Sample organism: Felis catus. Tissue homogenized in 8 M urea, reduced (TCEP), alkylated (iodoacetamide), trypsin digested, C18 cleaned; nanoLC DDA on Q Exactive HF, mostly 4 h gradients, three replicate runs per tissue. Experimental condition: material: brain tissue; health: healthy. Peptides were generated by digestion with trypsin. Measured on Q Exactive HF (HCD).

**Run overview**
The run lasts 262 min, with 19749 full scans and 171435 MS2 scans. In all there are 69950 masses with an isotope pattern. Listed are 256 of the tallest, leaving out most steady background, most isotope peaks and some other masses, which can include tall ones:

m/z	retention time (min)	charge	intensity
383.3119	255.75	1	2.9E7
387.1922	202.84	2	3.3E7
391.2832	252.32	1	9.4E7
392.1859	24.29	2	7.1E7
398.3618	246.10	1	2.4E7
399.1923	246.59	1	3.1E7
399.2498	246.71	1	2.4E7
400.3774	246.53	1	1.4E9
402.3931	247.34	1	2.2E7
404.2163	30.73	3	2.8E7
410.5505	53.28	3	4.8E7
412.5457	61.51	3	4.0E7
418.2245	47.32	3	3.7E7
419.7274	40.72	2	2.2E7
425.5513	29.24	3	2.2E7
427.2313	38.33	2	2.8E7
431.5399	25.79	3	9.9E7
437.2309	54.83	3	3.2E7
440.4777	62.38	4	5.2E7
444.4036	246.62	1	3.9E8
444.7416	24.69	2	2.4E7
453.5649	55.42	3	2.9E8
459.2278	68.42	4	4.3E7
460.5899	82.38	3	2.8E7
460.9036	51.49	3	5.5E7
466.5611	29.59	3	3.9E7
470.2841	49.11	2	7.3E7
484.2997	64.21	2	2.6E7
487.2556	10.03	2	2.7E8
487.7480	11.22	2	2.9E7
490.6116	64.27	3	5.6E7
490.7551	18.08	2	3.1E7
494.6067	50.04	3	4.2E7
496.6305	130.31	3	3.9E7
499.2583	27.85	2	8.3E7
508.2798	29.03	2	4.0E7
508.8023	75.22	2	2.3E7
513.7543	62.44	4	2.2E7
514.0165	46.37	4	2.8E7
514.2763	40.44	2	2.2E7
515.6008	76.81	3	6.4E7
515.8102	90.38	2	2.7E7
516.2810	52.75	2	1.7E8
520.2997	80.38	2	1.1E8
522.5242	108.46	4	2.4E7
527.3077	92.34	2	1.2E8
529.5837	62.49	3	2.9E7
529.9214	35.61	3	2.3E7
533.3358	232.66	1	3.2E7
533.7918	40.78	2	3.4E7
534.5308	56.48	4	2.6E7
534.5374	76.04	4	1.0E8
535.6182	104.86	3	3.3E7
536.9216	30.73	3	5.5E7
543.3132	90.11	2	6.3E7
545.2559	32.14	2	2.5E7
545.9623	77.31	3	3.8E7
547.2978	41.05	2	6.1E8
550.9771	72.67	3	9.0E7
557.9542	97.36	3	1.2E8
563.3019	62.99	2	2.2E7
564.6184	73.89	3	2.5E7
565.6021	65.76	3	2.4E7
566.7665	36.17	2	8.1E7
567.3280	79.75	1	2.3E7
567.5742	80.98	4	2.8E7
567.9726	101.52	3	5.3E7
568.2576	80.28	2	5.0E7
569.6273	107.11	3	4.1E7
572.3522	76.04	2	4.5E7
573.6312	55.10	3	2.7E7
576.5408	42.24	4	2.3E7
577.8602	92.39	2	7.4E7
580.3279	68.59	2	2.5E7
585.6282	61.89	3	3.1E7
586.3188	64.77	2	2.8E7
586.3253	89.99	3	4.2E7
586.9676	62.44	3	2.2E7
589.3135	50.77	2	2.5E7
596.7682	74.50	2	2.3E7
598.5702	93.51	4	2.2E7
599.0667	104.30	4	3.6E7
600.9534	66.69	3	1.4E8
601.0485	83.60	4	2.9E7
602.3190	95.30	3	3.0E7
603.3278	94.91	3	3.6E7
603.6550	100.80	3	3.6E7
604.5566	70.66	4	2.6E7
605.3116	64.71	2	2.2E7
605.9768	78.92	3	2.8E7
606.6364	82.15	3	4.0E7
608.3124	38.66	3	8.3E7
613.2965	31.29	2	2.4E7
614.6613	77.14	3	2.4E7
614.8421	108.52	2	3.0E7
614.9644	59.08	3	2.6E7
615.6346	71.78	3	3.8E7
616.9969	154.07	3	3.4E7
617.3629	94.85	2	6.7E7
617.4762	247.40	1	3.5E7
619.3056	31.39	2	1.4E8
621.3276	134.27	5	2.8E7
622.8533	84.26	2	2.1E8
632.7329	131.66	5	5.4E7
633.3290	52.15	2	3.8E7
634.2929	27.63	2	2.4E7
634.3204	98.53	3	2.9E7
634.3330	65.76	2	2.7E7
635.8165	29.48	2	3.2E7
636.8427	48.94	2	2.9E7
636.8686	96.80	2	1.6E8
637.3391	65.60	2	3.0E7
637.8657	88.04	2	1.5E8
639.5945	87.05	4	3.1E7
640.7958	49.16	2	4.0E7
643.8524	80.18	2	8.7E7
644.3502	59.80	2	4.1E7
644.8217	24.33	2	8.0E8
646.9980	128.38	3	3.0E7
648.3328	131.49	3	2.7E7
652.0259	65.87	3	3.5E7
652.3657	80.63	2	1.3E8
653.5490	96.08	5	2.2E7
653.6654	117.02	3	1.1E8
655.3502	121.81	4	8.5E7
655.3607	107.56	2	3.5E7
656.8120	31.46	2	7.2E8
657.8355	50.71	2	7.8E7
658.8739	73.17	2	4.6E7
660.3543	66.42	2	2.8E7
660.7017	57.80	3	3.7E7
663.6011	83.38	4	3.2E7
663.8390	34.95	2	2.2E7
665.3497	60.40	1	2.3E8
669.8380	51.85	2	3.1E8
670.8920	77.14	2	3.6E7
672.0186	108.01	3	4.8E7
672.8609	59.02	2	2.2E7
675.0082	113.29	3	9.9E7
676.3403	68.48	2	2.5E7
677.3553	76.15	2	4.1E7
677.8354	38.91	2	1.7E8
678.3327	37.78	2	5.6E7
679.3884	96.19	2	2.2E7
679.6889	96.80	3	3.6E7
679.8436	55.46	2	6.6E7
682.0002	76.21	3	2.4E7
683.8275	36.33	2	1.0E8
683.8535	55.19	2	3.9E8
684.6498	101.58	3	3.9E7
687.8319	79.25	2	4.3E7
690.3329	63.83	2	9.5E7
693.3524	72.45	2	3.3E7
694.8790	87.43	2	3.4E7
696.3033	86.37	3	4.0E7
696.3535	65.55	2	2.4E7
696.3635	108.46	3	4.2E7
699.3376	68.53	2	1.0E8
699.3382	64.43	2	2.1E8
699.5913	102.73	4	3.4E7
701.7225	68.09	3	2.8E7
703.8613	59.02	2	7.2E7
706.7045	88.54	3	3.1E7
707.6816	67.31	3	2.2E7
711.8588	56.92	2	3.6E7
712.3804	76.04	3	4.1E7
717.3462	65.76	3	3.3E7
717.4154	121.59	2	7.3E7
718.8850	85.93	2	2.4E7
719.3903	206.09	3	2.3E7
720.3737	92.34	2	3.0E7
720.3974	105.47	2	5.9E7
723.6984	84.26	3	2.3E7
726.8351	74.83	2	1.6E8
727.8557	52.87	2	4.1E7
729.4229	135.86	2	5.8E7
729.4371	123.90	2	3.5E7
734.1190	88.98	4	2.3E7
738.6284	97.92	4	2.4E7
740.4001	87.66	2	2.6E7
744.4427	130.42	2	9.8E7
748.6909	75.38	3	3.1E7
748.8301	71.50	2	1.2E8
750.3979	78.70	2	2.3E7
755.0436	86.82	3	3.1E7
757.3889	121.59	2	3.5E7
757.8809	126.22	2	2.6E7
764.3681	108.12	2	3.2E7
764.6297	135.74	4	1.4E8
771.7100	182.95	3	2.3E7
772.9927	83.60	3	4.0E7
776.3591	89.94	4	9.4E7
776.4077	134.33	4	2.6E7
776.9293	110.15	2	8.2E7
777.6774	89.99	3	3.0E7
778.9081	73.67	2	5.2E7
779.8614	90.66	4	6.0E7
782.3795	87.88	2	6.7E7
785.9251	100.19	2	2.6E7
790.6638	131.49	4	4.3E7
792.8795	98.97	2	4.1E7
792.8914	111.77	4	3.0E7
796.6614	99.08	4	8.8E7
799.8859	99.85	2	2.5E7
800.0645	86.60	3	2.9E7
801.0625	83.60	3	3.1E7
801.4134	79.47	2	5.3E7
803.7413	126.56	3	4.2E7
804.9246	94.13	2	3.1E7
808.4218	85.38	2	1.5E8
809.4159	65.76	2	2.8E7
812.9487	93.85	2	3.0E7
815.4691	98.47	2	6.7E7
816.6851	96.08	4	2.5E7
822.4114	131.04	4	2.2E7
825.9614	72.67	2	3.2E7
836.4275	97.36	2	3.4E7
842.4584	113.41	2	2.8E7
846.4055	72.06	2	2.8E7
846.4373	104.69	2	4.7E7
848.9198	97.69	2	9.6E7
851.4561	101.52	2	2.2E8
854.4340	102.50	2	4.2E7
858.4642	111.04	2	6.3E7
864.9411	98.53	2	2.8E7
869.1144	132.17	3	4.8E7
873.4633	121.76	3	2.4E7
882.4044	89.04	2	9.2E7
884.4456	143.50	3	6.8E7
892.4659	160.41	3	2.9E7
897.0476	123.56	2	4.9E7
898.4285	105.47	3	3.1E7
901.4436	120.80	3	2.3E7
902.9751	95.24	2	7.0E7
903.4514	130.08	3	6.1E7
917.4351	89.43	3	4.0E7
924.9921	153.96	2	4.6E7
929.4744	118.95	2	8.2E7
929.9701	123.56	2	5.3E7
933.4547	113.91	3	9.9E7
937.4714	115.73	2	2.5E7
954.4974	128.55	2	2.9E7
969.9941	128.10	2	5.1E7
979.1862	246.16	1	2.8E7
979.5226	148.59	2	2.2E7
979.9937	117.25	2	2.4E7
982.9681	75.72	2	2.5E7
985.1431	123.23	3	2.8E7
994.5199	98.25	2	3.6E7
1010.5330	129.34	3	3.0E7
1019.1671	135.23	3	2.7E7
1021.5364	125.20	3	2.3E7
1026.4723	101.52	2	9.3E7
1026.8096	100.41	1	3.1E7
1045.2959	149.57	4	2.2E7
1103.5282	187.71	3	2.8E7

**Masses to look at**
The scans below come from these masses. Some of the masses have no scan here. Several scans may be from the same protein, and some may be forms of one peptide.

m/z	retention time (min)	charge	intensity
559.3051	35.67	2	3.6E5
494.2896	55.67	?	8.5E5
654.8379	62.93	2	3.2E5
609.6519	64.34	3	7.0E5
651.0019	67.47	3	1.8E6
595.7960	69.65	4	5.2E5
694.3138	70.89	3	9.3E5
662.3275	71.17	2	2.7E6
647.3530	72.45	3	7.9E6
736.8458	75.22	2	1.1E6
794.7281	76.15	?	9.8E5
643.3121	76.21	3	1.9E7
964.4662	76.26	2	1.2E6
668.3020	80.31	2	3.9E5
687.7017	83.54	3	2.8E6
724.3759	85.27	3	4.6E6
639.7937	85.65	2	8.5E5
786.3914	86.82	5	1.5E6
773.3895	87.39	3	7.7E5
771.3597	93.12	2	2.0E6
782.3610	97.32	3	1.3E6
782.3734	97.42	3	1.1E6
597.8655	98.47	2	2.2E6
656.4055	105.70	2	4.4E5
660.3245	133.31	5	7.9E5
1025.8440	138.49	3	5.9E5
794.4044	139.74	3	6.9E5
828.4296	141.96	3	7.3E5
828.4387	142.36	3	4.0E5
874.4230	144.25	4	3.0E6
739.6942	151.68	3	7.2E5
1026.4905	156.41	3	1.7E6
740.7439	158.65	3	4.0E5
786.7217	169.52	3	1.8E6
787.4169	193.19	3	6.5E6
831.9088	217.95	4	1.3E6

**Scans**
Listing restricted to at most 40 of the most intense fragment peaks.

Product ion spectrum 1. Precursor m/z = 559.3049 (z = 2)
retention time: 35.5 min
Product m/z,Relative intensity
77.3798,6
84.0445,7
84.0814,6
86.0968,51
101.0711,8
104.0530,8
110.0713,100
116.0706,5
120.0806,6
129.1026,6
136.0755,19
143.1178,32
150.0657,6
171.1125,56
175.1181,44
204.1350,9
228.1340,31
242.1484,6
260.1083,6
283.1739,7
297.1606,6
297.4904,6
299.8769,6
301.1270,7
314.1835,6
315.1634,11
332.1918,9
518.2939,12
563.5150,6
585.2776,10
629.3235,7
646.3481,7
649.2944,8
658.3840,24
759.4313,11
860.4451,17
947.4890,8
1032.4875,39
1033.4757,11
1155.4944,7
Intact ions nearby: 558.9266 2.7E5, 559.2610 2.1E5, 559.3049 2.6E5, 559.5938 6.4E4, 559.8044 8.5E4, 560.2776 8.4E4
Top candidate: VAGMLQSVQGK
Assignment confidence: firm
Next best: none found
Source protein: NADH-ubiquinone oxidoreductase 75 kDa subunit, mitochondrial (NDUFS1, A0ABI7ZB33)
Annotation: b2 = 171.1125, imm. L/I = 86.0968, a2 = 143.1178, b3 = 228.1340, y5 = 518.2939, y3-NH3 = 315.1634, y7 = 759.4313, y2 = 204.1350, y3 = 332.1918, imm. M = 104.0530, y9 = 947.4890, imm. Q = 101.0711, y6 = 646.3481, imm. Q-NH3 = 84.0445, y6-NH3 = 629.3235, internal AGM = 260.1083, y1-H2O = 129.1026, y3-H2O = 314.1835, imm. K-NH3 = 84.0814

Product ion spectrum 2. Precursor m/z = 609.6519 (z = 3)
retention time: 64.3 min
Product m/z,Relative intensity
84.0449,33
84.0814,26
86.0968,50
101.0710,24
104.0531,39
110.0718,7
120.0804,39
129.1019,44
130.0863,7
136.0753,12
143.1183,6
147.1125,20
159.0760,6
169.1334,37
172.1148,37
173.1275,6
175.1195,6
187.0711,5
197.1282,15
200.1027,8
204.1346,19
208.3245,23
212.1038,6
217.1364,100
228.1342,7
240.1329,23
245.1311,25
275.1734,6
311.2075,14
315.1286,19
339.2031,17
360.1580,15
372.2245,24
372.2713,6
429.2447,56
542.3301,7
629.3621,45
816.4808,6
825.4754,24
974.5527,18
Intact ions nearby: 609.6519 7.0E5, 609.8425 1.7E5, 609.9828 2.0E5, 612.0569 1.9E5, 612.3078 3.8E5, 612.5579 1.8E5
Top candidate: MLDAQVQTDPVSIGPAGK
Assignment confidence: firm
Next best: none found
Source protein: Brain enriched myelin associated protein 1 (BCAS1, A0ABI7WJK9)
Annotation: a2 = 217.1364, y5 = 429.2447, imm. L/I = 86.0968, y7 = 629.3621, y1-H2O = 129.1019, imm. M = 104.0531, internal PV-CO = 169.1334, imm. Q-NH3 = 84.0449, imm. K-NH3 = 84.0814, b2 = 245.1311, imm. Q = 101.0710, y4 = 372.2245, y9 = 825.4754, y1 = 147.1125, internal DAQ = 315.1286, y2 = 204.1346, internal IGPA = 339.2031, internal PV = 197.1282, b3 = 360.1580, internal AQ = 200.1027, y1-NH3 = 130.0863, y6 = 542.3301, internal QV = 228.1342, internal DA-CO = 159.0760, y3 = 275.1734, internal DA = 187.0711

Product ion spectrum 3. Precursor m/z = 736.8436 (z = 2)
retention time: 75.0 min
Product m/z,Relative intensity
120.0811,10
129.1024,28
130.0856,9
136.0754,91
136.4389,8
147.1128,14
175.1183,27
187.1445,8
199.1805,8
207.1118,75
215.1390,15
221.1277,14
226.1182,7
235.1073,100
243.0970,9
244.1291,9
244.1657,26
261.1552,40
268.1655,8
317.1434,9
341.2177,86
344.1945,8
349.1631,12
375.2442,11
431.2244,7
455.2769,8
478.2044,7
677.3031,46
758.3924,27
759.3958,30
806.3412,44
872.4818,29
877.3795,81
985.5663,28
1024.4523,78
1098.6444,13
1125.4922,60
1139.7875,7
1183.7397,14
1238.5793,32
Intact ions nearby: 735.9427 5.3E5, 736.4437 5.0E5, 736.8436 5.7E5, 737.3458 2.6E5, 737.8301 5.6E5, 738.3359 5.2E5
Top candidate: YALTFAEAQEACR
Assignment confidence: firm
Next best: none found
Source protein: Neurocan (NCAN, A0ABI8A9A3)
Annotation: b2 = 235.1073, imm. Y = 136.0754, y8 = 877.3795, y9 = 1024.4523, a2 = 207.1118, y10 = 1125.4922, y6 = 677.3031, y7 = 806.3412, y11 = 1238.5793, y1 = 175.1183, internal LT = 215.1390, y3 = 349.1631, imm. F = 120.0811, internal LT-CO = 187.1445, b4-H2O = 431.2244, y4 = 478.2044

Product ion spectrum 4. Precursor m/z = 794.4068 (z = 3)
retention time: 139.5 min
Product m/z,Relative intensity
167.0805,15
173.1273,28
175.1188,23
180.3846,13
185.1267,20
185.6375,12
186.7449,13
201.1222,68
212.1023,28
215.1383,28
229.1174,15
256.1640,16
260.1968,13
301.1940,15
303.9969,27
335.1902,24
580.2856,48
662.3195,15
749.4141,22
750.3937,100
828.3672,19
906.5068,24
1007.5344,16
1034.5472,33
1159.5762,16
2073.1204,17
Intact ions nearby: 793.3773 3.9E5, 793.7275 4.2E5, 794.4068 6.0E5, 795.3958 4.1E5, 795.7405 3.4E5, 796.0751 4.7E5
Top candidate: no peptide assigned

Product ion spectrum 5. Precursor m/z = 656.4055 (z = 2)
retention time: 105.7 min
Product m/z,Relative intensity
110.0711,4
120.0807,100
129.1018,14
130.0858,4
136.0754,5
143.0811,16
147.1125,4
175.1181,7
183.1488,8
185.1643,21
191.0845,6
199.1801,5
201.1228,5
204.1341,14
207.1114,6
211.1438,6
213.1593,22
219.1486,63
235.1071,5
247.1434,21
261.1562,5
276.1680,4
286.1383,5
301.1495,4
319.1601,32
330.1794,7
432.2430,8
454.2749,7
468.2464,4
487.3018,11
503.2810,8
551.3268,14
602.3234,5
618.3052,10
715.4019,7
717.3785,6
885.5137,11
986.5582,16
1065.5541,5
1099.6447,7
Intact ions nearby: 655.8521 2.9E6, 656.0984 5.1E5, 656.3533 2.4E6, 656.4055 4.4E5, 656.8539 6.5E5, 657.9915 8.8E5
Top candidate: VLLTGLLDLQAR
Assignment confidence: firm
Next best: none found
Source protein: 4-aminobutyrate aminotransferase, mitochondrial (ABAT, A0ABI7WQ92)
Annotation: b2 = 213.1593, a2 = 185.1643, y9 = 986.5582, y8 = 885.5137, y4 = 487.3018, y10 = 1099.6447, y6 = 715.4019, y1 = 175.1181, y5 = 602.3234

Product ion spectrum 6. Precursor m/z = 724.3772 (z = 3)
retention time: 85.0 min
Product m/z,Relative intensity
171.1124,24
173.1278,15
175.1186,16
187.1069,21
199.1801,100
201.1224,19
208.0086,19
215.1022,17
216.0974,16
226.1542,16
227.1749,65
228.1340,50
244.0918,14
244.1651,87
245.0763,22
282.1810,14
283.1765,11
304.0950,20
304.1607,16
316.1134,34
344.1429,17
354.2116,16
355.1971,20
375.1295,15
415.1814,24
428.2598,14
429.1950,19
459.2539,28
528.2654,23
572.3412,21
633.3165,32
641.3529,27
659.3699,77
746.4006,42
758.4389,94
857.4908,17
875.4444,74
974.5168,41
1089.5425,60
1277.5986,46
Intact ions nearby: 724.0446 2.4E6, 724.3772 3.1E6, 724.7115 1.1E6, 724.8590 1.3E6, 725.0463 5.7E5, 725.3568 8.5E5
Top candidate: no peptide assigned

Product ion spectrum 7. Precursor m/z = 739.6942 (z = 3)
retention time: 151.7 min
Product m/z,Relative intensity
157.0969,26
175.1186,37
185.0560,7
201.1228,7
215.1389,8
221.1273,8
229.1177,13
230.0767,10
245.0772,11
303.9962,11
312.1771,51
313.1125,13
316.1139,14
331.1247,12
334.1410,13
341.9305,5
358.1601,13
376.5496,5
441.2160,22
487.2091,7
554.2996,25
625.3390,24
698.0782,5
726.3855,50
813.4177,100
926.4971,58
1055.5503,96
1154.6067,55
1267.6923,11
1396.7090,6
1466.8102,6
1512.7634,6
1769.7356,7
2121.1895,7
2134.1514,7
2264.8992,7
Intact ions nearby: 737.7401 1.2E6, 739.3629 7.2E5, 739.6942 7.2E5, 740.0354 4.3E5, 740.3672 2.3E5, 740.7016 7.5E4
Top candidate: not identified

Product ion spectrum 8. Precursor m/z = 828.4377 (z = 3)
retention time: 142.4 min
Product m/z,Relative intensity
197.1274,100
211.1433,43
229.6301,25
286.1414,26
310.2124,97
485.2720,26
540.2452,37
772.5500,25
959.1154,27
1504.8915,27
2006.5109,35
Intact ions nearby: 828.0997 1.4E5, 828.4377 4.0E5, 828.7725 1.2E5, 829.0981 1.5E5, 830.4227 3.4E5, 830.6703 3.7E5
Top candidate: IPVLYGEVEKLDESAVTVMFDK with an M+1 precursor
Assignment confidence: tentative
Next best: none found
Source protein: Hyaluronan mediated motility receptor (HMMR, A0ABI7WVI6), if the peptide is right
Annotation: b3 = 310.2124, b2 = 211.1433, y4 = 540.2452, internal GEV = 286.1414

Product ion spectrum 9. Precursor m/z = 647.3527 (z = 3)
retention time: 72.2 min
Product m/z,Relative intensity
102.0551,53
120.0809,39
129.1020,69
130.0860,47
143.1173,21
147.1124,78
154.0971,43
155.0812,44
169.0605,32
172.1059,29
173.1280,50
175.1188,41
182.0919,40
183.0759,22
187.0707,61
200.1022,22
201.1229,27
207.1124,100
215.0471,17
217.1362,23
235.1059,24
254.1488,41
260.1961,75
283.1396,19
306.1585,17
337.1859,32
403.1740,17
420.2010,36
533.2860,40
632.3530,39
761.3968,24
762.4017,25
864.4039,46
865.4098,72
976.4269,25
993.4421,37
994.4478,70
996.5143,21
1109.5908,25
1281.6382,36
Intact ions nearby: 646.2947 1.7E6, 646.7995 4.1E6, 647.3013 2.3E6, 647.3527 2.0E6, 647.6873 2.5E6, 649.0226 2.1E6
Top candidate: QATVGDINTERPGLLDLK
Assignment confidence: tentative
Next best: none found
Source protein: Acyl-CoA-binding protein (REEP5, A0ABI7WN12), if the peptide is right
Annotation: y1 = 147.1124, y2 = 260.1961, y1-H2O = 129.1020, imm. E = 102.0551, y1-NH3 = 130.0860, b2-H2O = 182.0919, a2 = 172.1059, y14-NH3²⁺ = 762.4017, b2-NH3 = 183.0759, b2 = 200.1022, b3-H2O = 283.1396

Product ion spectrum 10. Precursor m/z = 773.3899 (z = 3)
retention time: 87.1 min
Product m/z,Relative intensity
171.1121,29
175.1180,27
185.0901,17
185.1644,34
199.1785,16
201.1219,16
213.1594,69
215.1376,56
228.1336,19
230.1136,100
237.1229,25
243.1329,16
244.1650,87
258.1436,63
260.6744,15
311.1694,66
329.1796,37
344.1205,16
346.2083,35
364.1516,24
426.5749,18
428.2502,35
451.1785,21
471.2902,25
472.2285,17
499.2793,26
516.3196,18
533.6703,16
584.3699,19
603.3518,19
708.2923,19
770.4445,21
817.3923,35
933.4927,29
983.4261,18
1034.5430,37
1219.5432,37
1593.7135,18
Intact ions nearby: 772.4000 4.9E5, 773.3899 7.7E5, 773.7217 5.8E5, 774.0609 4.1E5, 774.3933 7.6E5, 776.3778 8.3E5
Top candidate: EITQIQDNNDITYADLNLPK
Assignment confidence: good
Next best: none found
Source protein: Ig-like domain-containing protein (SIRPA, A0ABI8ALJ4)
Annotation: y2 = 244.1650, a2 = 215.1376, y9 = 1034.5430, y8 = 933.4927, y4 = 471.2902, internal TYAD = 451.1785, y7 = 770.4445, y5 = 584.3699, b4 = 472.2285, internal DNN = 344.1205, b2 = 243.1329

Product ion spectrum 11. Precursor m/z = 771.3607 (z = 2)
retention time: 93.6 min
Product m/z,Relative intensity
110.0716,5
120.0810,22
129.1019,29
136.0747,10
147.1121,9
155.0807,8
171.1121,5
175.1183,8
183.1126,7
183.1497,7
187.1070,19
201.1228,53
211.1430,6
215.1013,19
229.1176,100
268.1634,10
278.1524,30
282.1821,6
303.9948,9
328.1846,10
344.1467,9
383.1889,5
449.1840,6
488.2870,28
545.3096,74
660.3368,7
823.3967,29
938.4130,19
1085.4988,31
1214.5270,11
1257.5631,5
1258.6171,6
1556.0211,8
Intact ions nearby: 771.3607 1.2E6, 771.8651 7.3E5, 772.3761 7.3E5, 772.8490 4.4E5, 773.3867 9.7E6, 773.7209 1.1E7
Top candidate: IDVEFDYDGPLMK
Assignment confidence: firm
Next best: none found
Source protein: 4-aminobutyrate aminotransferase, mitochondrial (ABAT, A0ABI7WQ92)
Annotation: b2 = 229.1176, y5 = 545.3096, a2 = 201.1228, y9 = 1085.4988, y2 = 278.1524, y1-H2O = 129.1019, y7 = 823.3967, y4 = 488.2870, imm. F = 120.0810, internal DV-CO = 187.1070, y8 = 938.4130, internal DV = 215.1013, y10 = 1214.5270, b3 = 328.1846, imm. Y = 136.0747, internal GPL = 268.1634, y1 = 147.1121, internal GP = 155.0807, y6 = 660.3368, internal PL-CO = 183.1497, internal PL = 211.1430, internal DGPL = 383.1889

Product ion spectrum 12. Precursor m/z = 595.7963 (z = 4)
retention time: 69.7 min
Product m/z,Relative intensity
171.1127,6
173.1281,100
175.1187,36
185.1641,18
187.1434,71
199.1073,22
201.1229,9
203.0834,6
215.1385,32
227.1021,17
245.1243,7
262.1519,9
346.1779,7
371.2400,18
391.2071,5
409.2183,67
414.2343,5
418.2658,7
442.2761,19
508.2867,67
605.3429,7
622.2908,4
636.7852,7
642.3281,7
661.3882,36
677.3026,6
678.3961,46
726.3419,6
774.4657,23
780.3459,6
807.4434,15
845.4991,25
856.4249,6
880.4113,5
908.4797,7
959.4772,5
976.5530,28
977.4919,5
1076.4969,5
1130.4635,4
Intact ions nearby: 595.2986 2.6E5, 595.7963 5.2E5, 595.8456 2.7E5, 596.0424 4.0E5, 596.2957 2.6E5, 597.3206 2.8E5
Top candidate: SLPELDRDKSDSETEGLVFSR
Assignment confidence: firm
Next best: none found
Source protein: FERM domain-containing protein (EPB41L1, A0ABI7ZQX0)
Annotation: a2 = 173.1281, y3 = 409.2183, y4 = 508.2867, y6 = 678.3961, y1 = 175.1187, internal PE-CO = 199.1073, internal PE = 227.1021, y7 = 807.4434, y2 = 262.1519, b2 = 201.1229, y2-NH3 = 245.1243, y8 = 908.4797, internal GL = 171.1127, internal PELDRD = 726.3419, y17²⁺ = 977.4919, b16²⁺ = 880.4113, y3-H2O = 391.2071

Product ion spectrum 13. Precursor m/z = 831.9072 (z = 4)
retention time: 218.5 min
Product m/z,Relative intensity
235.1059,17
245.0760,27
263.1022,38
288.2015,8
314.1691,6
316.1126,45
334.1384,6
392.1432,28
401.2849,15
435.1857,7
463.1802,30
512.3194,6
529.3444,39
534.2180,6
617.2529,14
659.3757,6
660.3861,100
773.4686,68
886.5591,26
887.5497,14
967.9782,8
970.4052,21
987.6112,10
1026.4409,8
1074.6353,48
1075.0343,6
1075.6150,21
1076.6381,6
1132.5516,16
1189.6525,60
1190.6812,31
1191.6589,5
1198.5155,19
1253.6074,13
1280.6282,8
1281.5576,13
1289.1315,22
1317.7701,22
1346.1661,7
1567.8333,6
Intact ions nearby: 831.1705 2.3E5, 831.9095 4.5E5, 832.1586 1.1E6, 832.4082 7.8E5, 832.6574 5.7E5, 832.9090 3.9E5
Top candidate: TAFDEAIAELDTLSEESYKDSTLIMQLLR + a sodium ion in place of a proton (+21.982 Da) (site open)
Assignment confidence: good
Next best: none found
Source protein: 14-3-3 domain-containing protein (YWHAZ, A0ABI7YZZ8)
Annotation: y5 = 660.3861, y6 = 773.4686, y10 = 1189.6525, y9 = 1074.6353, internal DEA = 316.1126, y4 = 529.3444, internal FD = 263.1022, internal AFDE = 463.1802, internal FDE = 392.1432, internal DE = 245.0760, y7 = 886.5591, y11 = 1317.7701, y22²⁺ = 1289.1315, internal FD-CO = 235.1059, y19²⁺ = 1132.5516, y3 = 401.2849, b6-H2O = 617.2529, y21²⁺ = 1253.6074, y8 = 987.6112, y2 = 288.2015, y16²⁺ = 967.9782, y22-NH3²⁺ = 1280.6282, b4 = 435.1857, y13 = 1567.8333, internal EAI = 314.1691, internal AFD = 334.1384, y18²⁺ = 1075.0343, y11²⁺ = 659.3757, y4-NH3 = 512.3194

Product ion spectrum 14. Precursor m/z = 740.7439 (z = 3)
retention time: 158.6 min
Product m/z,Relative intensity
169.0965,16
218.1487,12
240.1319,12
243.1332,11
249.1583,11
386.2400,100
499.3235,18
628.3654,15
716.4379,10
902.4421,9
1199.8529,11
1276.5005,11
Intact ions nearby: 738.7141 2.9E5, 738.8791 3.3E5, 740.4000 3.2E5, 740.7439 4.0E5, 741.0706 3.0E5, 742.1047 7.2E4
Top candidate: KGTVLC(cam)GPPPAVQNASPIGARK with an M+2 precursor
Assignment confidence: tentative
Next best: LYNNITFEELGALLEIPAAK with an M+1 precursor [speculative]
Different peptides fit this precursor.
Source protein: Neurocan (NCAN, A0ABI8A9A3), if the peptide is right
Annotation for the first candidate: b4 = 386.2400, b5 = 499.3235, b2-NH3 = 169.0965

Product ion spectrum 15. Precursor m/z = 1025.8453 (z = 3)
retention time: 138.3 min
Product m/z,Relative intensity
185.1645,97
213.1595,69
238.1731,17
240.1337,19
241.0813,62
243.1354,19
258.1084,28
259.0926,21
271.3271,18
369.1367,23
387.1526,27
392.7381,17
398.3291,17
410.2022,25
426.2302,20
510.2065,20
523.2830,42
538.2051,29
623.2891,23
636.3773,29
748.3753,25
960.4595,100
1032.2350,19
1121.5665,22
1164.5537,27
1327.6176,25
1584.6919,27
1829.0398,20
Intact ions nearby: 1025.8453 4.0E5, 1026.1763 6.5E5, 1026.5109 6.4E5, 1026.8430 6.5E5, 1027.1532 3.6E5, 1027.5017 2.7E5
Top candidate: VLEEQPPNTLIGSLAADYGFPDMGHLYK
Assignment confidence: good
Next best: none found
Source protein: Cadherin domain-containing protein (PCDH1, A0ABI8AH08)
Annotation: y8 = 960.4595, a2 = 185.1645, b2 = 213.1595, internal EE-H2O = 241.0813, internal PPNTL = 523.2830, internal PDMGH = 538.2051, internal EQ = 258.1084, y10 = 1164.5537, internal EEQ = 387.1526, y14 = 1584.6919, y11 = 1327.6176, internal PPNT = 410.2022, y6 = 748.3753, b10 = 1121.5665, internal EE = 259.0926, internal LE = 243.1354

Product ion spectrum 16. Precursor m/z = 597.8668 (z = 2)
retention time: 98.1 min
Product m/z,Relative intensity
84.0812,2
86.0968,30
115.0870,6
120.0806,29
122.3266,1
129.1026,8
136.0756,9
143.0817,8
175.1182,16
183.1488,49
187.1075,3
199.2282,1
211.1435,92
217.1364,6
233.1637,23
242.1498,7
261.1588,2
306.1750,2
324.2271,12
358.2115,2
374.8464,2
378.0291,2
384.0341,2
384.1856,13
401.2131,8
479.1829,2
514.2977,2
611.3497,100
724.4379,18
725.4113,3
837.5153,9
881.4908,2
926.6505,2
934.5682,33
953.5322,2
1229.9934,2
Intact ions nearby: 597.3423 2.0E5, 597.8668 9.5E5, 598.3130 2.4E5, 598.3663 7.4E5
Top candidate: FIPLIPLPER
Assignment confidence: firm
Next best: none found
Source protein: Contactin-1 (CNTN1, A0ABI7YJX7)
Annotation: y5 = 611.3497, internal IP = 211.1435, internal IP-CO = 183.1488, y8 = 934.5682, imm. L/I = 86.0968, imm. F = 120.0806, a2 = 233.1637, y6 = 724.4379, y1 = 175.1182, y3-NH3 = 384.1856, internal IPL = 324.2271, y7 = 837.5153, y3 = 401.2131, b3 = 358.2115, b2 = 261.1588, y4 = 514.2977, y5²⁺ = 306.1750

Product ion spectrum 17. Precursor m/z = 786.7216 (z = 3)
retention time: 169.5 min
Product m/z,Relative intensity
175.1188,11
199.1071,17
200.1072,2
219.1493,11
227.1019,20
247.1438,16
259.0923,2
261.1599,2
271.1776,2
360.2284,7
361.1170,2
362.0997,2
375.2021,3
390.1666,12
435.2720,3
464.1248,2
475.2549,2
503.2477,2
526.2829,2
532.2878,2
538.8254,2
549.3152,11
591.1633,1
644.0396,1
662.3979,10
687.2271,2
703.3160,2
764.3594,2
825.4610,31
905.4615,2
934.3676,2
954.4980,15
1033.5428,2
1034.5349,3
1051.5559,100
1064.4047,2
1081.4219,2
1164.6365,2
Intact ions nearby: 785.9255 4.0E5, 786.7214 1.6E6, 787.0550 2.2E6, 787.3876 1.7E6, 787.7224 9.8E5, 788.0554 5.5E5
Top candidate: no confident match

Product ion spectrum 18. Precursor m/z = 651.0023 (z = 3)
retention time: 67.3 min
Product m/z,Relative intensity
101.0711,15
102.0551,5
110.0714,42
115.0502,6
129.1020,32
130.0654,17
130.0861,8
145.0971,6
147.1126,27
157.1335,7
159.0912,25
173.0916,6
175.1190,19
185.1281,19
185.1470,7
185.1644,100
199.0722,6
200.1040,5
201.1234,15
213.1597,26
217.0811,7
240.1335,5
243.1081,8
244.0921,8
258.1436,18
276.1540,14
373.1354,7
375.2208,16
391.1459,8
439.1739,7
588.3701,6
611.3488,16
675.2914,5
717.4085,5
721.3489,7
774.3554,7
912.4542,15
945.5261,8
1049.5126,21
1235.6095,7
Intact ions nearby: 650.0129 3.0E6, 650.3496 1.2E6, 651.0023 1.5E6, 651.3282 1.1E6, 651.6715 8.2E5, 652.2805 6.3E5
Top candidate: VLSSSEISVHWDHVVEK
Assignment confidence: firm
Next best: none found
Source protein: Contactin-1 (CNTN1, A0ABI7YJX7)
Annotation: a2 = 185.1644, imm. H = 110.0714, y1-H2O = 129.1020, y1 = 147.1126, b2 = 213.1597, imm. W = 159.0912, y8 = 1049.5126, y2-H2O = 258.1436, y3 = 375.2208, y5 = 611.3488, y7 = 912.4542, internal LS = 201.1234, y2 = 276.1540, internal SSSE = 391.1459, y1-NH3 = 130.0861, internal SE = 217.0811, y10 = 1235.6095, internal HWD = 439.1739, internal SE-H2O = 199.0722, imm. E = 102.0551

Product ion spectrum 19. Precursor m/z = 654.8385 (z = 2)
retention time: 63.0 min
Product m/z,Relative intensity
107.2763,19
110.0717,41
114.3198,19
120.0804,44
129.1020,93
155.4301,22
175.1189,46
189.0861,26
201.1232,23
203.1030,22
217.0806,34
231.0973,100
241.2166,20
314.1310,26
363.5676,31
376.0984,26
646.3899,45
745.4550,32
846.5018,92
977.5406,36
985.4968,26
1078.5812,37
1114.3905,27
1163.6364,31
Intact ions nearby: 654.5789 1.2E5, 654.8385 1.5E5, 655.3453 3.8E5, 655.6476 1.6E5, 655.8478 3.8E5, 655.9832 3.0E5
Top candidate: TETMTVSSLAIR
Assignment confidence: firm
Next best: none found
Source protein: FERM domain-containing protein (EPB41L1, A0ABI7ZQX0)
Annotation: b2 = 231.0973, y8 = 846.5018, y1 = 175.1189, y6 = 646.3899, y10 = 1078.5812, y9 = 977.5406, y7 = 745.4550, b3-H2O = 314.1310, internal TV = 201.1232, a2 = 203.1030

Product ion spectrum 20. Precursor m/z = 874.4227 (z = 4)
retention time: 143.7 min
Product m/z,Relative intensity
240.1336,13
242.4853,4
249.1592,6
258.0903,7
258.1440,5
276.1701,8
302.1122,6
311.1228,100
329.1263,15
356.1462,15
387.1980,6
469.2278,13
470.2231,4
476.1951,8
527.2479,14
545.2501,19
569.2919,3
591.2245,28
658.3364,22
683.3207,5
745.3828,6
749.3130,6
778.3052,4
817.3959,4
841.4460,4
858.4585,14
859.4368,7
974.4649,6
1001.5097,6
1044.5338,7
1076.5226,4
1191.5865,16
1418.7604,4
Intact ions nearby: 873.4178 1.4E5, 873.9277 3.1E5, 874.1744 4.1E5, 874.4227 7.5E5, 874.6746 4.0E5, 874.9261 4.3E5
Top candidate: SAEKEISLWFKPEELVDYKPC(cam)AFDWIYE with an M+2 precursor
Assignment confidence: good
Next best: none found
Source protein: Nucleoside diphosphate kinase (NME2, A0ABI7Y4P9)
Annotation: y2 = 311.1228, internal PC(cam)AFD = 591.2245, b6 = 658.3364, b5 = 545.2501, b10 = 1191.5865, internal PC(cam)A = 329.1263, internal PEE = 356.1462, b5-H2O = 527.2479, b8 = 858.4585, internal PEEL = 469.2278, internal EK-H2O = 240.1336, internal FK = 276.1701, internal PC(cam)AF = 476.1951, internal PC(cam) = 258.0903, b9 = 1044.5338, internal DW = 302.1122, b7 = 745.3828, b17²⁺ = 1001.5097, internal EK = 258.1440, internal PEELVD = 683.3207, b8-NH3 = 841.4460

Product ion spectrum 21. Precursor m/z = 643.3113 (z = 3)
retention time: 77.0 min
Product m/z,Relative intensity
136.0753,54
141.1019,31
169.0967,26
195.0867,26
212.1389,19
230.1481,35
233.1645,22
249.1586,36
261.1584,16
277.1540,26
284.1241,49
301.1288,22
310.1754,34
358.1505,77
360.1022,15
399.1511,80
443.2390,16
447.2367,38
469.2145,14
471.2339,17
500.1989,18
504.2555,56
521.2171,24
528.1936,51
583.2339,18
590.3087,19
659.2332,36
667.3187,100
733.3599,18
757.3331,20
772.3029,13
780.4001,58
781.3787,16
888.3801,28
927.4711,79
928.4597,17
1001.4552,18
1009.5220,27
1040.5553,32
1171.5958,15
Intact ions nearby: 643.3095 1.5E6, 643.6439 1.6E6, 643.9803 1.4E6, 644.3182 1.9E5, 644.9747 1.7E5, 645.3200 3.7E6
Top candidate: TKPADDEMLFIYGHYK
Assignment confidence: firm
Next best: none found
Source protein: Acyl-CoA-binding protein (REEP5, A0ABI7WN12)
Annotation: y5 = 667.3187, internal PADD = 399.1511, y7 = 927.4711, internal YGH = 358.1505, y6 = 780.4001, y4 = 504.2555, imm. Y = 136.0753, internal PADDE = 528.1936, internal PAD = 284.1241, y3 = 447.2367, internal IY-CO = 249.1586, internal PADDEM = 659.2332, b2 = 230.1481, y2 = 310.1754, y8 = 1040.5553, internal PA-CO = 141.1019, b8 = 888.3801, internal PA = 169.0967, internal IY = 277.1540, internal GH = 195.0867, internal YGHY = 521.2171, internal LF-CO = 233.1645, internal HY = 301.1288, b7 = 757.3331, b2-H2O = 212.1389, b9 = 1001.4552, internal IYGH = 471.2339, internal LF = 261.1584, y9 = 1171.5958, internal DDE = 360.1022

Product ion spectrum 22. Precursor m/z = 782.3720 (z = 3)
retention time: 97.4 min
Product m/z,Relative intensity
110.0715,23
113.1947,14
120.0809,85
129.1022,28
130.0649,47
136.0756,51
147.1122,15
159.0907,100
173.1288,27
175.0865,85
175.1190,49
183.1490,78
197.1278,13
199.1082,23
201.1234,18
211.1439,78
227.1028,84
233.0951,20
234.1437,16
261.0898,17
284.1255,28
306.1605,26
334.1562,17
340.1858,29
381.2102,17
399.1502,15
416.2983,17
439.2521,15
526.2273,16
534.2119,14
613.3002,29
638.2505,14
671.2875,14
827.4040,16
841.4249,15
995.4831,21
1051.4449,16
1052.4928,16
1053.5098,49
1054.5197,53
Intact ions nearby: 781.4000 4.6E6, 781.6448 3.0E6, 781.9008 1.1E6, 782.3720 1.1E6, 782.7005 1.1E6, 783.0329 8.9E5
Top candidate: FWAHEHWGLADPADVMTFSK
Assignment confidence: good
Next best: none found
Source protein: 4-aminobutyrate aminotransferase, mitochondrial (ABAT, A0ABI7WQ92)
Annotation: imm. W = 159.0907, imm. F = 120.0809, y5 = 613.3002, internal ADP = 284.1255, y1-H2O = 129.1022, a2 = 306.1605, imm. H = 110.0715, y9 = 995.4831, y3 = 381.2102, b2 = 334.1562, y7 = 827.4040, y2 = 234.1437, b8 = 1051.4449, b8²⁺ = 526.2273, y1 = 147.1122, internal DPAD = 399.1502, b5 = 671.2875

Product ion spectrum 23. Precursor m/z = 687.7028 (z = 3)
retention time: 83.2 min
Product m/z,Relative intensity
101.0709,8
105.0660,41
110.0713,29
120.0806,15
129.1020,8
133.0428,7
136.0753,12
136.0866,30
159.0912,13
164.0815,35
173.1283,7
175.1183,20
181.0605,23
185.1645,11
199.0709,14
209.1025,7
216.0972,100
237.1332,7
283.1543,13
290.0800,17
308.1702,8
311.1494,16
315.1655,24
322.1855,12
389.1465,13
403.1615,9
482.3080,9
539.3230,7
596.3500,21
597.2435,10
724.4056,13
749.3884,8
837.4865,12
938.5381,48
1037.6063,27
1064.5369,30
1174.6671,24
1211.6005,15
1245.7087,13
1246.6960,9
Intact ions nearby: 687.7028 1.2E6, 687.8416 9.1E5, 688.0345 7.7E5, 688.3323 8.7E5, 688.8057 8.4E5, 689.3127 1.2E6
Top candidate: SQVIC(cam)EVAHVTLQGGPPLR
Assignment confidence: firm
Next best: none found
Source protein: Ig-like domain-containing protein (SIRPA, A0ABI8ALJ4)
Annotation: b2 = 216.0972, y9 = 938.5381, imm. H = 110.0713, y10 = 1037.6063, b3 = 315.1655, y11 = 1174.6671, y6 = 596.3500, y1 = 175.1183, internal C(cam)E = 290.0800, b2-NH3 = 199.0709, internal C(cam)EV = 389.1465, y12 = 1245.7087, y7 = 724.4056, y8 = 837.4865, internal IC(cam)E = 403.1615, y4 = 482.3080, internal VAH = 308.1702, imm. Q = 101.0709, internal HV = 237.1332, y5 = 539.3230, imm. C(cam) = 133.0428, internal AH = 209.1025

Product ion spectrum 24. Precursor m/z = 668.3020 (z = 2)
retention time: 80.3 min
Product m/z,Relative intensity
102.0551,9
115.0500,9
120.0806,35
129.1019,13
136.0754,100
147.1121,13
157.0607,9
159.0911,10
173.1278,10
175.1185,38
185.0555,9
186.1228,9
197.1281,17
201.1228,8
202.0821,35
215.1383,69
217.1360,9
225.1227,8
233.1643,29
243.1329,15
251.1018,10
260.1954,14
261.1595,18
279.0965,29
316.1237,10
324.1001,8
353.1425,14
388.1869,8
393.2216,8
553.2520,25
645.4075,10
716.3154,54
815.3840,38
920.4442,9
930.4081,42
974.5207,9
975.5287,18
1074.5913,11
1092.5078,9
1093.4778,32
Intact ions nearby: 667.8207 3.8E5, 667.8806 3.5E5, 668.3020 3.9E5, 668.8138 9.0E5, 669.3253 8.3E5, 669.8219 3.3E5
Top candidate: ELYDVYC(cam)FAR
Assignment confidence: firm
Next best: none found
Source protein: Neurocan (NCAN, A0ABI8A9A3)
Annotation: imm. Y = 136.0754, a2 = 215.1383, y5 = 716.3154, y7 = 930.4081, y6 = 815.3840, y1 = 175.1185, imm. F = 120.0806, y8 = 1093.4778, internal YD = 279.0965, y4 = 553.2520, b2 = 243.1329, internal YD-CO = 251.1018, a1 = 102.0551, b3-H2O = 388.1869, b2-H2O = 225.1227, y3 = 393.2216, internal YC(cam) = 324.1001

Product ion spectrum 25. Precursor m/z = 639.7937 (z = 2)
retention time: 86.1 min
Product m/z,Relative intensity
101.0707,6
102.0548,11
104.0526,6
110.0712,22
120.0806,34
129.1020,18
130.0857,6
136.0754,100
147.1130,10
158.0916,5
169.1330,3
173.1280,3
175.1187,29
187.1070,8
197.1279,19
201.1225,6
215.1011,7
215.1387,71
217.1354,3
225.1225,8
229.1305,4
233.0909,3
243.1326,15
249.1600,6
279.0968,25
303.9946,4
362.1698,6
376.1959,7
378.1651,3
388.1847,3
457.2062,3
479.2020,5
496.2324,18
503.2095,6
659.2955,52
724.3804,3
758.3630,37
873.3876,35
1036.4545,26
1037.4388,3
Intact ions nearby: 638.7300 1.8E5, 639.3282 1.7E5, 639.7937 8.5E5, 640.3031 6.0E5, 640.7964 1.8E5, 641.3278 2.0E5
Compared with scan 24, this peptide measures about 57.02 Da lighter. The peaks in common include that scan's b2 and y1. Shifted by that mass: scan 24's y4 to 496.2324, y5 to 659.2955, y6 to 758.3630, y7 to 873.3876, y8 to 1036.4545.
Top candidate: ELYDVYCFAR
Assignment confidence: firm
Next best: none found
Source protein: Neurocan (NCAN, A0ABI8A9A3)
Annotation: imm. Y = 136.0754, a2 = 215.1387, y5 = 659.2955, y6 = 758.3630, y7 = 873.3876, imm. F = 120.0806, y1 = 175.1187, y8 = 1036.4545, internal YD = 279.0968, y4 = 496.2324, b2 = 243.1326, a1 = 102.0548, internal DV-CO = 187.1070, b2-H2O = 225.1225, internal DV = 215.1011, y3-NH3 = 376.1959, b4-H2O = 503.2095, y1-NH3 = 158.0916, y4-NH3 = 479.2020, y2-NH3 = 229.1305, internal YDV = 378.1651, b3-H2O = 388.1847

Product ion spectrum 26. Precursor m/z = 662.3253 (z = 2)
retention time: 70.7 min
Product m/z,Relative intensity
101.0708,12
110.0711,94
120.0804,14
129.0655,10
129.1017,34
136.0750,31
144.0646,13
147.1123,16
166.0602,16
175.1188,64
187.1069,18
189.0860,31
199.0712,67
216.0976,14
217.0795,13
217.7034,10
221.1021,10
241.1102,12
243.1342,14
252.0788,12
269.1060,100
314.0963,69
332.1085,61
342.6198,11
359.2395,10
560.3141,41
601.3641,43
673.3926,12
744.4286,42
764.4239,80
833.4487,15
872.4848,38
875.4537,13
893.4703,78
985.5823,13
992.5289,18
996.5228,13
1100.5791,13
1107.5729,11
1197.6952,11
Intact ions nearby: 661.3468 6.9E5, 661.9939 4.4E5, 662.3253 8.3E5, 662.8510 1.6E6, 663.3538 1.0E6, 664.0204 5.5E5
Top candidate: DTDVEYLEIAR
Assignment confidence: firm
Next best: none found
Source protein: Leucine-rich glioma-inactivated protein 1 (LGI1, A0ABI7XMK1)
Annotation: y6 = 764.4239, y7 = 893.4703, b3-H2O = 314.0963, b2-H2O = 199.0712, y1 = 175.1188, b3 = 332.1085, y5 = 601.3641, imm. Y = 136.0750, a2 = 189.0860, y8 = 992.5289, internal LE = 243.1342, y7-H2O = 875.4537, b2 = 217.0795, y9 = 1107.5729, y3 = 359.2395

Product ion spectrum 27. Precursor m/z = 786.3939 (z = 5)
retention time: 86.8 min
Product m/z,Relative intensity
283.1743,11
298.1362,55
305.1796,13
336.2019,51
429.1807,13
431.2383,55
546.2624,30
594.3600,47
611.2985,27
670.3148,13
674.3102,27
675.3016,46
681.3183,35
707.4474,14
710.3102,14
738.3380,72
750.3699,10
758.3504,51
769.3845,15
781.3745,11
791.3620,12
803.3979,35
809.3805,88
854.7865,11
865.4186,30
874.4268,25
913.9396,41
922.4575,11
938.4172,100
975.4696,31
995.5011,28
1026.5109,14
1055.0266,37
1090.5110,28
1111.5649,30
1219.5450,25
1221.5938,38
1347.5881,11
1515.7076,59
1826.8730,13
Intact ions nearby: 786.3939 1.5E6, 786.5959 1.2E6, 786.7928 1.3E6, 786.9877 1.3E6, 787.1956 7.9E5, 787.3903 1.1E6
Top candidate: VHVSEEGAEPEAMLQVLGPKPTLPAGAEDTAKEDAANR
Assignment confidence: firm
Next best: none found
Source protein: Gelsolin (GSN, A0ABI7X3H6)
Annotation: b9 = 938.4172, b8 = 809.3805, b7 = 738.3380, y15 = 1515.7076, internal AEP = 298.1362, y4 = 431.2383, y15²⁺ = 758.3504, b3 = 336.2019, y6 = 675.3016, y18²⁺ = 913.9396, y21²⁺ = 1055.0266, y7 = 803.3979, b6 = 681.3183, y9 = 975.4696, y22²⁺ = 1111.5649, y17²⁺ = 865.4186, y5 = 546.2624, y10 = 1090.5110, y13²⁺ = 674.3102, y11 = 1219.5450, y8 = 874.4268, y20²⁺ = 1026.5109, y18 = 1826.8730, internal PEAMLQ = 670.3148, internal PEAM = 429.1807, b8-H2O = 791.3620, a8 = 781.3745, y13 = 1347.5881, internal GPK = 283.1743, y25³⁺ = 854.7865

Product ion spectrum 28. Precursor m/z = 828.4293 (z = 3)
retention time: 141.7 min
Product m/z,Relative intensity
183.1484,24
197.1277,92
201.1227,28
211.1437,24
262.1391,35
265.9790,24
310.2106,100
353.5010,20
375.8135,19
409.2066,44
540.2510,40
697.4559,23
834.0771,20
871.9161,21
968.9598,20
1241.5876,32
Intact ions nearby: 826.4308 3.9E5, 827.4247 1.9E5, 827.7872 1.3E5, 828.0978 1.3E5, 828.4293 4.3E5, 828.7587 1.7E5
Top candidate: IPVLYGEVEKLDESAVTVMFDK with an M+1 precursor
Assignment confidence: good
Next best: none found
Source protein: Hyaluronan mediated motility receptor (HMMR, A0ABI7WVI6)
Annotation: b3 = 310.2106, internal PV = 197.1277, y3 = 409.2066, y4 = 540.2510, y2 = 262.1391, y11 = 1241.5876, internal VT = 201.1227, a2 = 183.1484, b2 = 211.1437

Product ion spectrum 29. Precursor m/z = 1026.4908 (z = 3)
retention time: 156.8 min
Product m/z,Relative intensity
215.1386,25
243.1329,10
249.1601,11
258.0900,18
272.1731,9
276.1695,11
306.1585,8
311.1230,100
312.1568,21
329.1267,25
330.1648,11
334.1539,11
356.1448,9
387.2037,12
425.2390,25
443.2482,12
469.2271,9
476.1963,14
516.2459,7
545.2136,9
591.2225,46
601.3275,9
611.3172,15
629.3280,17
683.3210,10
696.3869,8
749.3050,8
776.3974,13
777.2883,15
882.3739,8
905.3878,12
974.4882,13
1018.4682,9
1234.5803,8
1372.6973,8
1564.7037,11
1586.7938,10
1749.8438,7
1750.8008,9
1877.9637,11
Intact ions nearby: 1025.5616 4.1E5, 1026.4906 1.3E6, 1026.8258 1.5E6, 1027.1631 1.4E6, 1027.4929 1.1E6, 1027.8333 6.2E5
Top candidate: EISLWFKPEELVDYKPC(cam)AFDWIYE
Assignment confidence: good
Next best: none found
Source protein: Nucleoside diphosphate kinase (NME2, A0ABI7Y4P9)
Annotation: y2 = 311.1230, internal PC(cam)AFD = 591.2225, b4-H2O = 425.2390, internal PC(cam)A = 329.1267, a2 = 215.1386, b3-H2O = 312.1568, internal PC(cam) = 258.0900, b5 = 629.3280, b5-H2O = 611.3172, internal PC(cam)AF = 476.1963, b6 = 776.3974, internal SLW = 387.2037, b4 = 443.2482, b3 = 330.1648, b15 = 1877.9637, internal FK = 276.1695, internal WF = 334.1539, b2 = 243.1329, b13 = 1586.7938, internal PEELVD = 683.3210, internal PEEL = 469.2271, internal PEE = 356.1448, a5 = 601.3275, b20²⁺ = 1234.5803, b11 = 1372.6973, internal WF-CO = 306.1585

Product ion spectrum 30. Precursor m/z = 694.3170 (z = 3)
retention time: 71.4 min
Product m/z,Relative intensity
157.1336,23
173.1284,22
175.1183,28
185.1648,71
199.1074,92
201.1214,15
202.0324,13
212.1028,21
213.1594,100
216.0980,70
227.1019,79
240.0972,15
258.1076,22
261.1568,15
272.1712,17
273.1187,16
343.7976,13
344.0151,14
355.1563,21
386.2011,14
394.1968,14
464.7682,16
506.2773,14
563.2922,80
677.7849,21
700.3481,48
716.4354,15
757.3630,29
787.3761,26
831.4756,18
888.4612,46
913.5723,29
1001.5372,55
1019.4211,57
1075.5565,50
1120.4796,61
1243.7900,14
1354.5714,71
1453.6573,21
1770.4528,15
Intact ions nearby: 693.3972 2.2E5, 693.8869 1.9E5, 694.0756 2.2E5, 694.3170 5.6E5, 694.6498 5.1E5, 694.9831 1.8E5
Top candidate: ATPEQTVSFTCESHGFSPR
Assignment confidence: firm
Next best: none found
Source protein: Ig-like domain-containing protein (SIRPA, A0ABI8ALJ4)
Annotation: y5 = 563.2922, y12 = 1354.5714, y10 = 1120.4796, y9 = 1019.4211, y6 = 700.3481, y1 = 175.1183, y7 = 787.3761, y13 = 1453.6573, y12²⁺ = 677.7849, y2 = 272.1712, y7²⁺ = 394.1968, y4 = 506.2773

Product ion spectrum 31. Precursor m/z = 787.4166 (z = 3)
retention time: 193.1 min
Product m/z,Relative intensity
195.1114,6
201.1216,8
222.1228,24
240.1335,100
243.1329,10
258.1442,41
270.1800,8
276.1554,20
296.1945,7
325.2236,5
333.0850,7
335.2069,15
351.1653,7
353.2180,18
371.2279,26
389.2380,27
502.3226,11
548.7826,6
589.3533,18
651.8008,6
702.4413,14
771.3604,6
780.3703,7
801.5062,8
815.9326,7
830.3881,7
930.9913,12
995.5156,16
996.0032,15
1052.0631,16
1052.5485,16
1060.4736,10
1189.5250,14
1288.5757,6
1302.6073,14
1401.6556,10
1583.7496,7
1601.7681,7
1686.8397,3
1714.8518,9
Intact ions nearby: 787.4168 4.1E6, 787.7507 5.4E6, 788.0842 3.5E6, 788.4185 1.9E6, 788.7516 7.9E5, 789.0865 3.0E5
Top candidate: EKIETELRDICNDVLSLLEK
Assignment confidence: firm
Next best: none found
Source protein: 14-3-3 domain-containing protein (YWHAZ, A0ABI7YZZ8)
Annotation: b2-H2O = 240.1335, b2 = 258.1442, y3 = 389.2380, b3 = 371.2279, y2 = 276.1554, b3-H2O = 353.2180, y5 = 589.3533, y17²⁺ = 995.5156, y6 = 702.4413, y16²⁺ = 930.9913, y4 = 502.3226, internal IE = 243.1329, internal LS = 201.1216, y7 = 801.5062, internal CND = 333.0850, b13²⁺ = 780.3703, b13-H2O²⁺ = 771.3604, b9-H2O²⁺ = 548.7826

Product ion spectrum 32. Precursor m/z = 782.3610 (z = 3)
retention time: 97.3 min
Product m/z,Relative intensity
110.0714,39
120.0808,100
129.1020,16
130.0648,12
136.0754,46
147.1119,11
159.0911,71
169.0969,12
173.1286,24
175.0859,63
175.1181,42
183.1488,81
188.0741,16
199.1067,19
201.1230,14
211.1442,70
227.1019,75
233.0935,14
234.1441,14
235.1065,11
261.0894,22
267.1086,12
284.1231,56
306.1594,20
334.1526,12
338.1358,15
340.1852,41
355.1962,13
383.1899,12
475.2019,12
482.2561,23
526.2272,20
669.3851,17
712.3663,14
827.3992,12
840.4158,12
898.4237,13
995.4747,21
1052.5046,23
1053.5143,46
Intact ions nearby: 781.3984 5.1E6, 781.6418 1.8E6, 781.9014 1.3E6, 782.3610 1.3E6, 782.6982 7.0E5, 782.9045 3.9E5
The same precursor as scan 22 and at about the same time. Shared peaks include that scan's b2, b8²⁺, y1, y2, y7 and y9.
Top candidate: FWAHEHWGLADPADVMTFSK
Assignment confidence: good
Next best: none found
Source protein: 4-aminobutyrate aminotransferase, mitochondrial (ABAT, A0ABI7WQ92)
Annotation: imm. F = 120.0808, imm. W = 159.0911, internal ADP = 284.1231, imm. H = 110.0714, y4 = 482.2561, y9 = 995.4747, b8²⁺ = 526.2272, a2 = 306.1594, y1-H2O = 129.1020, y6 = 712.3663, y2 = 234.1441, y8 = 898.4237, internal PADV = 383.1899, internal AHEH = 475.2019, y7 = 827.3992, b2 = 334.1526, y1 = 147.1119

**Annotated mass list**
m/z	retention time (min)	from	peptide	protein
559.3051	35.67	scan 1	VAGMLQSVQGK	NDUFS1
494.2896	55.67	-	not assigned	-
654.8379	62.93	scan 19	TETMTVSSLAIR	EPB41L1
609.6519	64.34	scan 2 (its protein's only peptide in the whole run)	MLDAQVQTDPVSIGPAGK	BCAS1 (rests on one peptide)
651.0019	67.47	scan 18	VLSSSEISVHWDHVVEK	CNTN1
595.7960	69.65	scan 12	SLPELDRDKSDSETEGLVFSR	EPB41L1
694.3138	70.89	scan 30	ATPEQTVSFTCESHGFSPR	SIRPA
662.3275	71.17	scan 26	DTDVEYLEIAR	LGI1
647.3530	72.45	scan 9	QATVGDINTERPGLLDLK (uncertain)	REEP5, if the peptide is right
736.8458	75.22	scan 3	YALTFAEAQEACR	NCAN
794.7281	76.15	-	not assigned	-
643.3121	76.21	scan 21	TKPADDEMLFIYGHYK	REEP5
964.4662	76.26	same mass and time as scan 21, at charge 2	TKPADDEMLFIYGHYK	REEP5
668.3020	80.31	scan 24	ELYDVYC(cam)FAR	NCAN
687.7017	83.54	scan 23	SQVIC(cam)EVAHVTLQGGPPLR	SIRPA
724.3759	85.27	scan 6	not assigned	-
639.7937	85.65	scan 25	ELYDVYCFAR	NCAN
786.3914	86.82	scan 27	VHVSEEGAEPEAMLQVLGPKPTLPAGAEDTAKEDAANR	GSN
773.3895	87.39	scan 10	EITQIQDNNDITYADLNLPK	SIRPA
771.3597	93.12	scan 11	IDVEFDYDGPLMK	ABAT
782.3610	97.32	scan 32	FWAHEHWGLADPADVMTFSK	ABAT
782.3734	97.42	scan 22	FWAHEHWGLADPADVMTFSK	ABAT
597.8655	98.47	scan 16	FIPLIPLPER	CNTN1
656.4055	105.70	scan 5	VLLTGLLDLQAR	ABAT
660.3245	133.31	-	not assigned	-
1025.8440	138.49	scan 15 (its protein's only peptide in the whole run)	VLEEQPPNTLIGSLAADYGFPDMGHLYK	PCDH1 (rests on one peptide)
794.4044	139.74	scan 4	not assigned	-
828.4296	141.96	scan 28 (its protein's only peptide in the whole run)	IPVLYGEVEKLDESAVTVMFDK with an M+1 precursor	HMMR (rests on one peptide)
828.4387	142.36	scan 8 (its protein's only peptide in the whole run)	IPVLYGEVEKLDESAVTVMFDK with an M+1 precursor (uncertain)	HMMR, if the peptide is right (rests on one peptide)
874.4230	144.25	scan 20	SAEKEISLWFKPEELVDYKPC(cam)AFDWIYE with an M+2 precursor	NME2
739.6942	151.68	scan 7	not assigned	-
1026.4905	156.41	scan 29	EISLWFKPEELVDYKPC(cam)AFDWIYE	NME2
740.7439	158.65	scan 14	KGTVLC(cam)GPPPAVQNASPIGARK with an M+2 precursor (uncertain)	NCAN, if the peptide is right
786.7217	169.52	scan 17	not assigned	-
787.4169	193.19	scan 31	EKIETELRDICNDVLSLLEK	YWHAZ
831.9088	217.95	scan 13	TAFDEAIAELDTLSEESYKDSTLIMQLLR with a sodium ion in place of a proton (+21.982 Da); the site is not settled	YWHAZ

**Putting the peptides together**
- Scans 3, 24 and 25: 2 peptides of Neurocan (NCAN, A0ABI8A9A3). These scans cover residues 187-199 and 263-272 of its 1374 residues. Scan 14 may belong here too.
- Scans 5, 11, 22 and 32: 3 peptides of 4-aminobutyrate aminotransferase, mitochondrial (ABAT, A0ABI7WQ92). These scans cover residues 35-47, 338-357 and 414-425 of its 500 residues.
- Scans 10, 23 and 30: 3 peptides of Ig-like domain-containing protein (SIRPA, A0ABI8ALJ4). These scans cover residues 160-178, 224-242 and 426-445 of its 513 residues.
- Scans 12 and 19: 2 peptides of FERM domain-containing protein (EPB41L1, A0ABI7ZQX0). These scans cover residues 1370-1390 and 1428-1439 of its 1611 residues.
- Scans 13 and 31: 2 peptides of 14-3-3 domain-containing protein (YWHAZ, A0ABI7YZZ8). These scans cover residues 84-103 and 203-231 of its 247 residues.
- Scans 16 and 18: 2 peptides of Contactin-1 (CNTN1, A0ABI7YJX7). These scans cover residues 226-235 and 819-835 of its 1018 residues.
- Scans 20 and 29: 2 peptides of Nucleoside diphosphate kinase (NME2, A0ABI7Y4P9). These scans cover residues 125-152 of its 152 residues.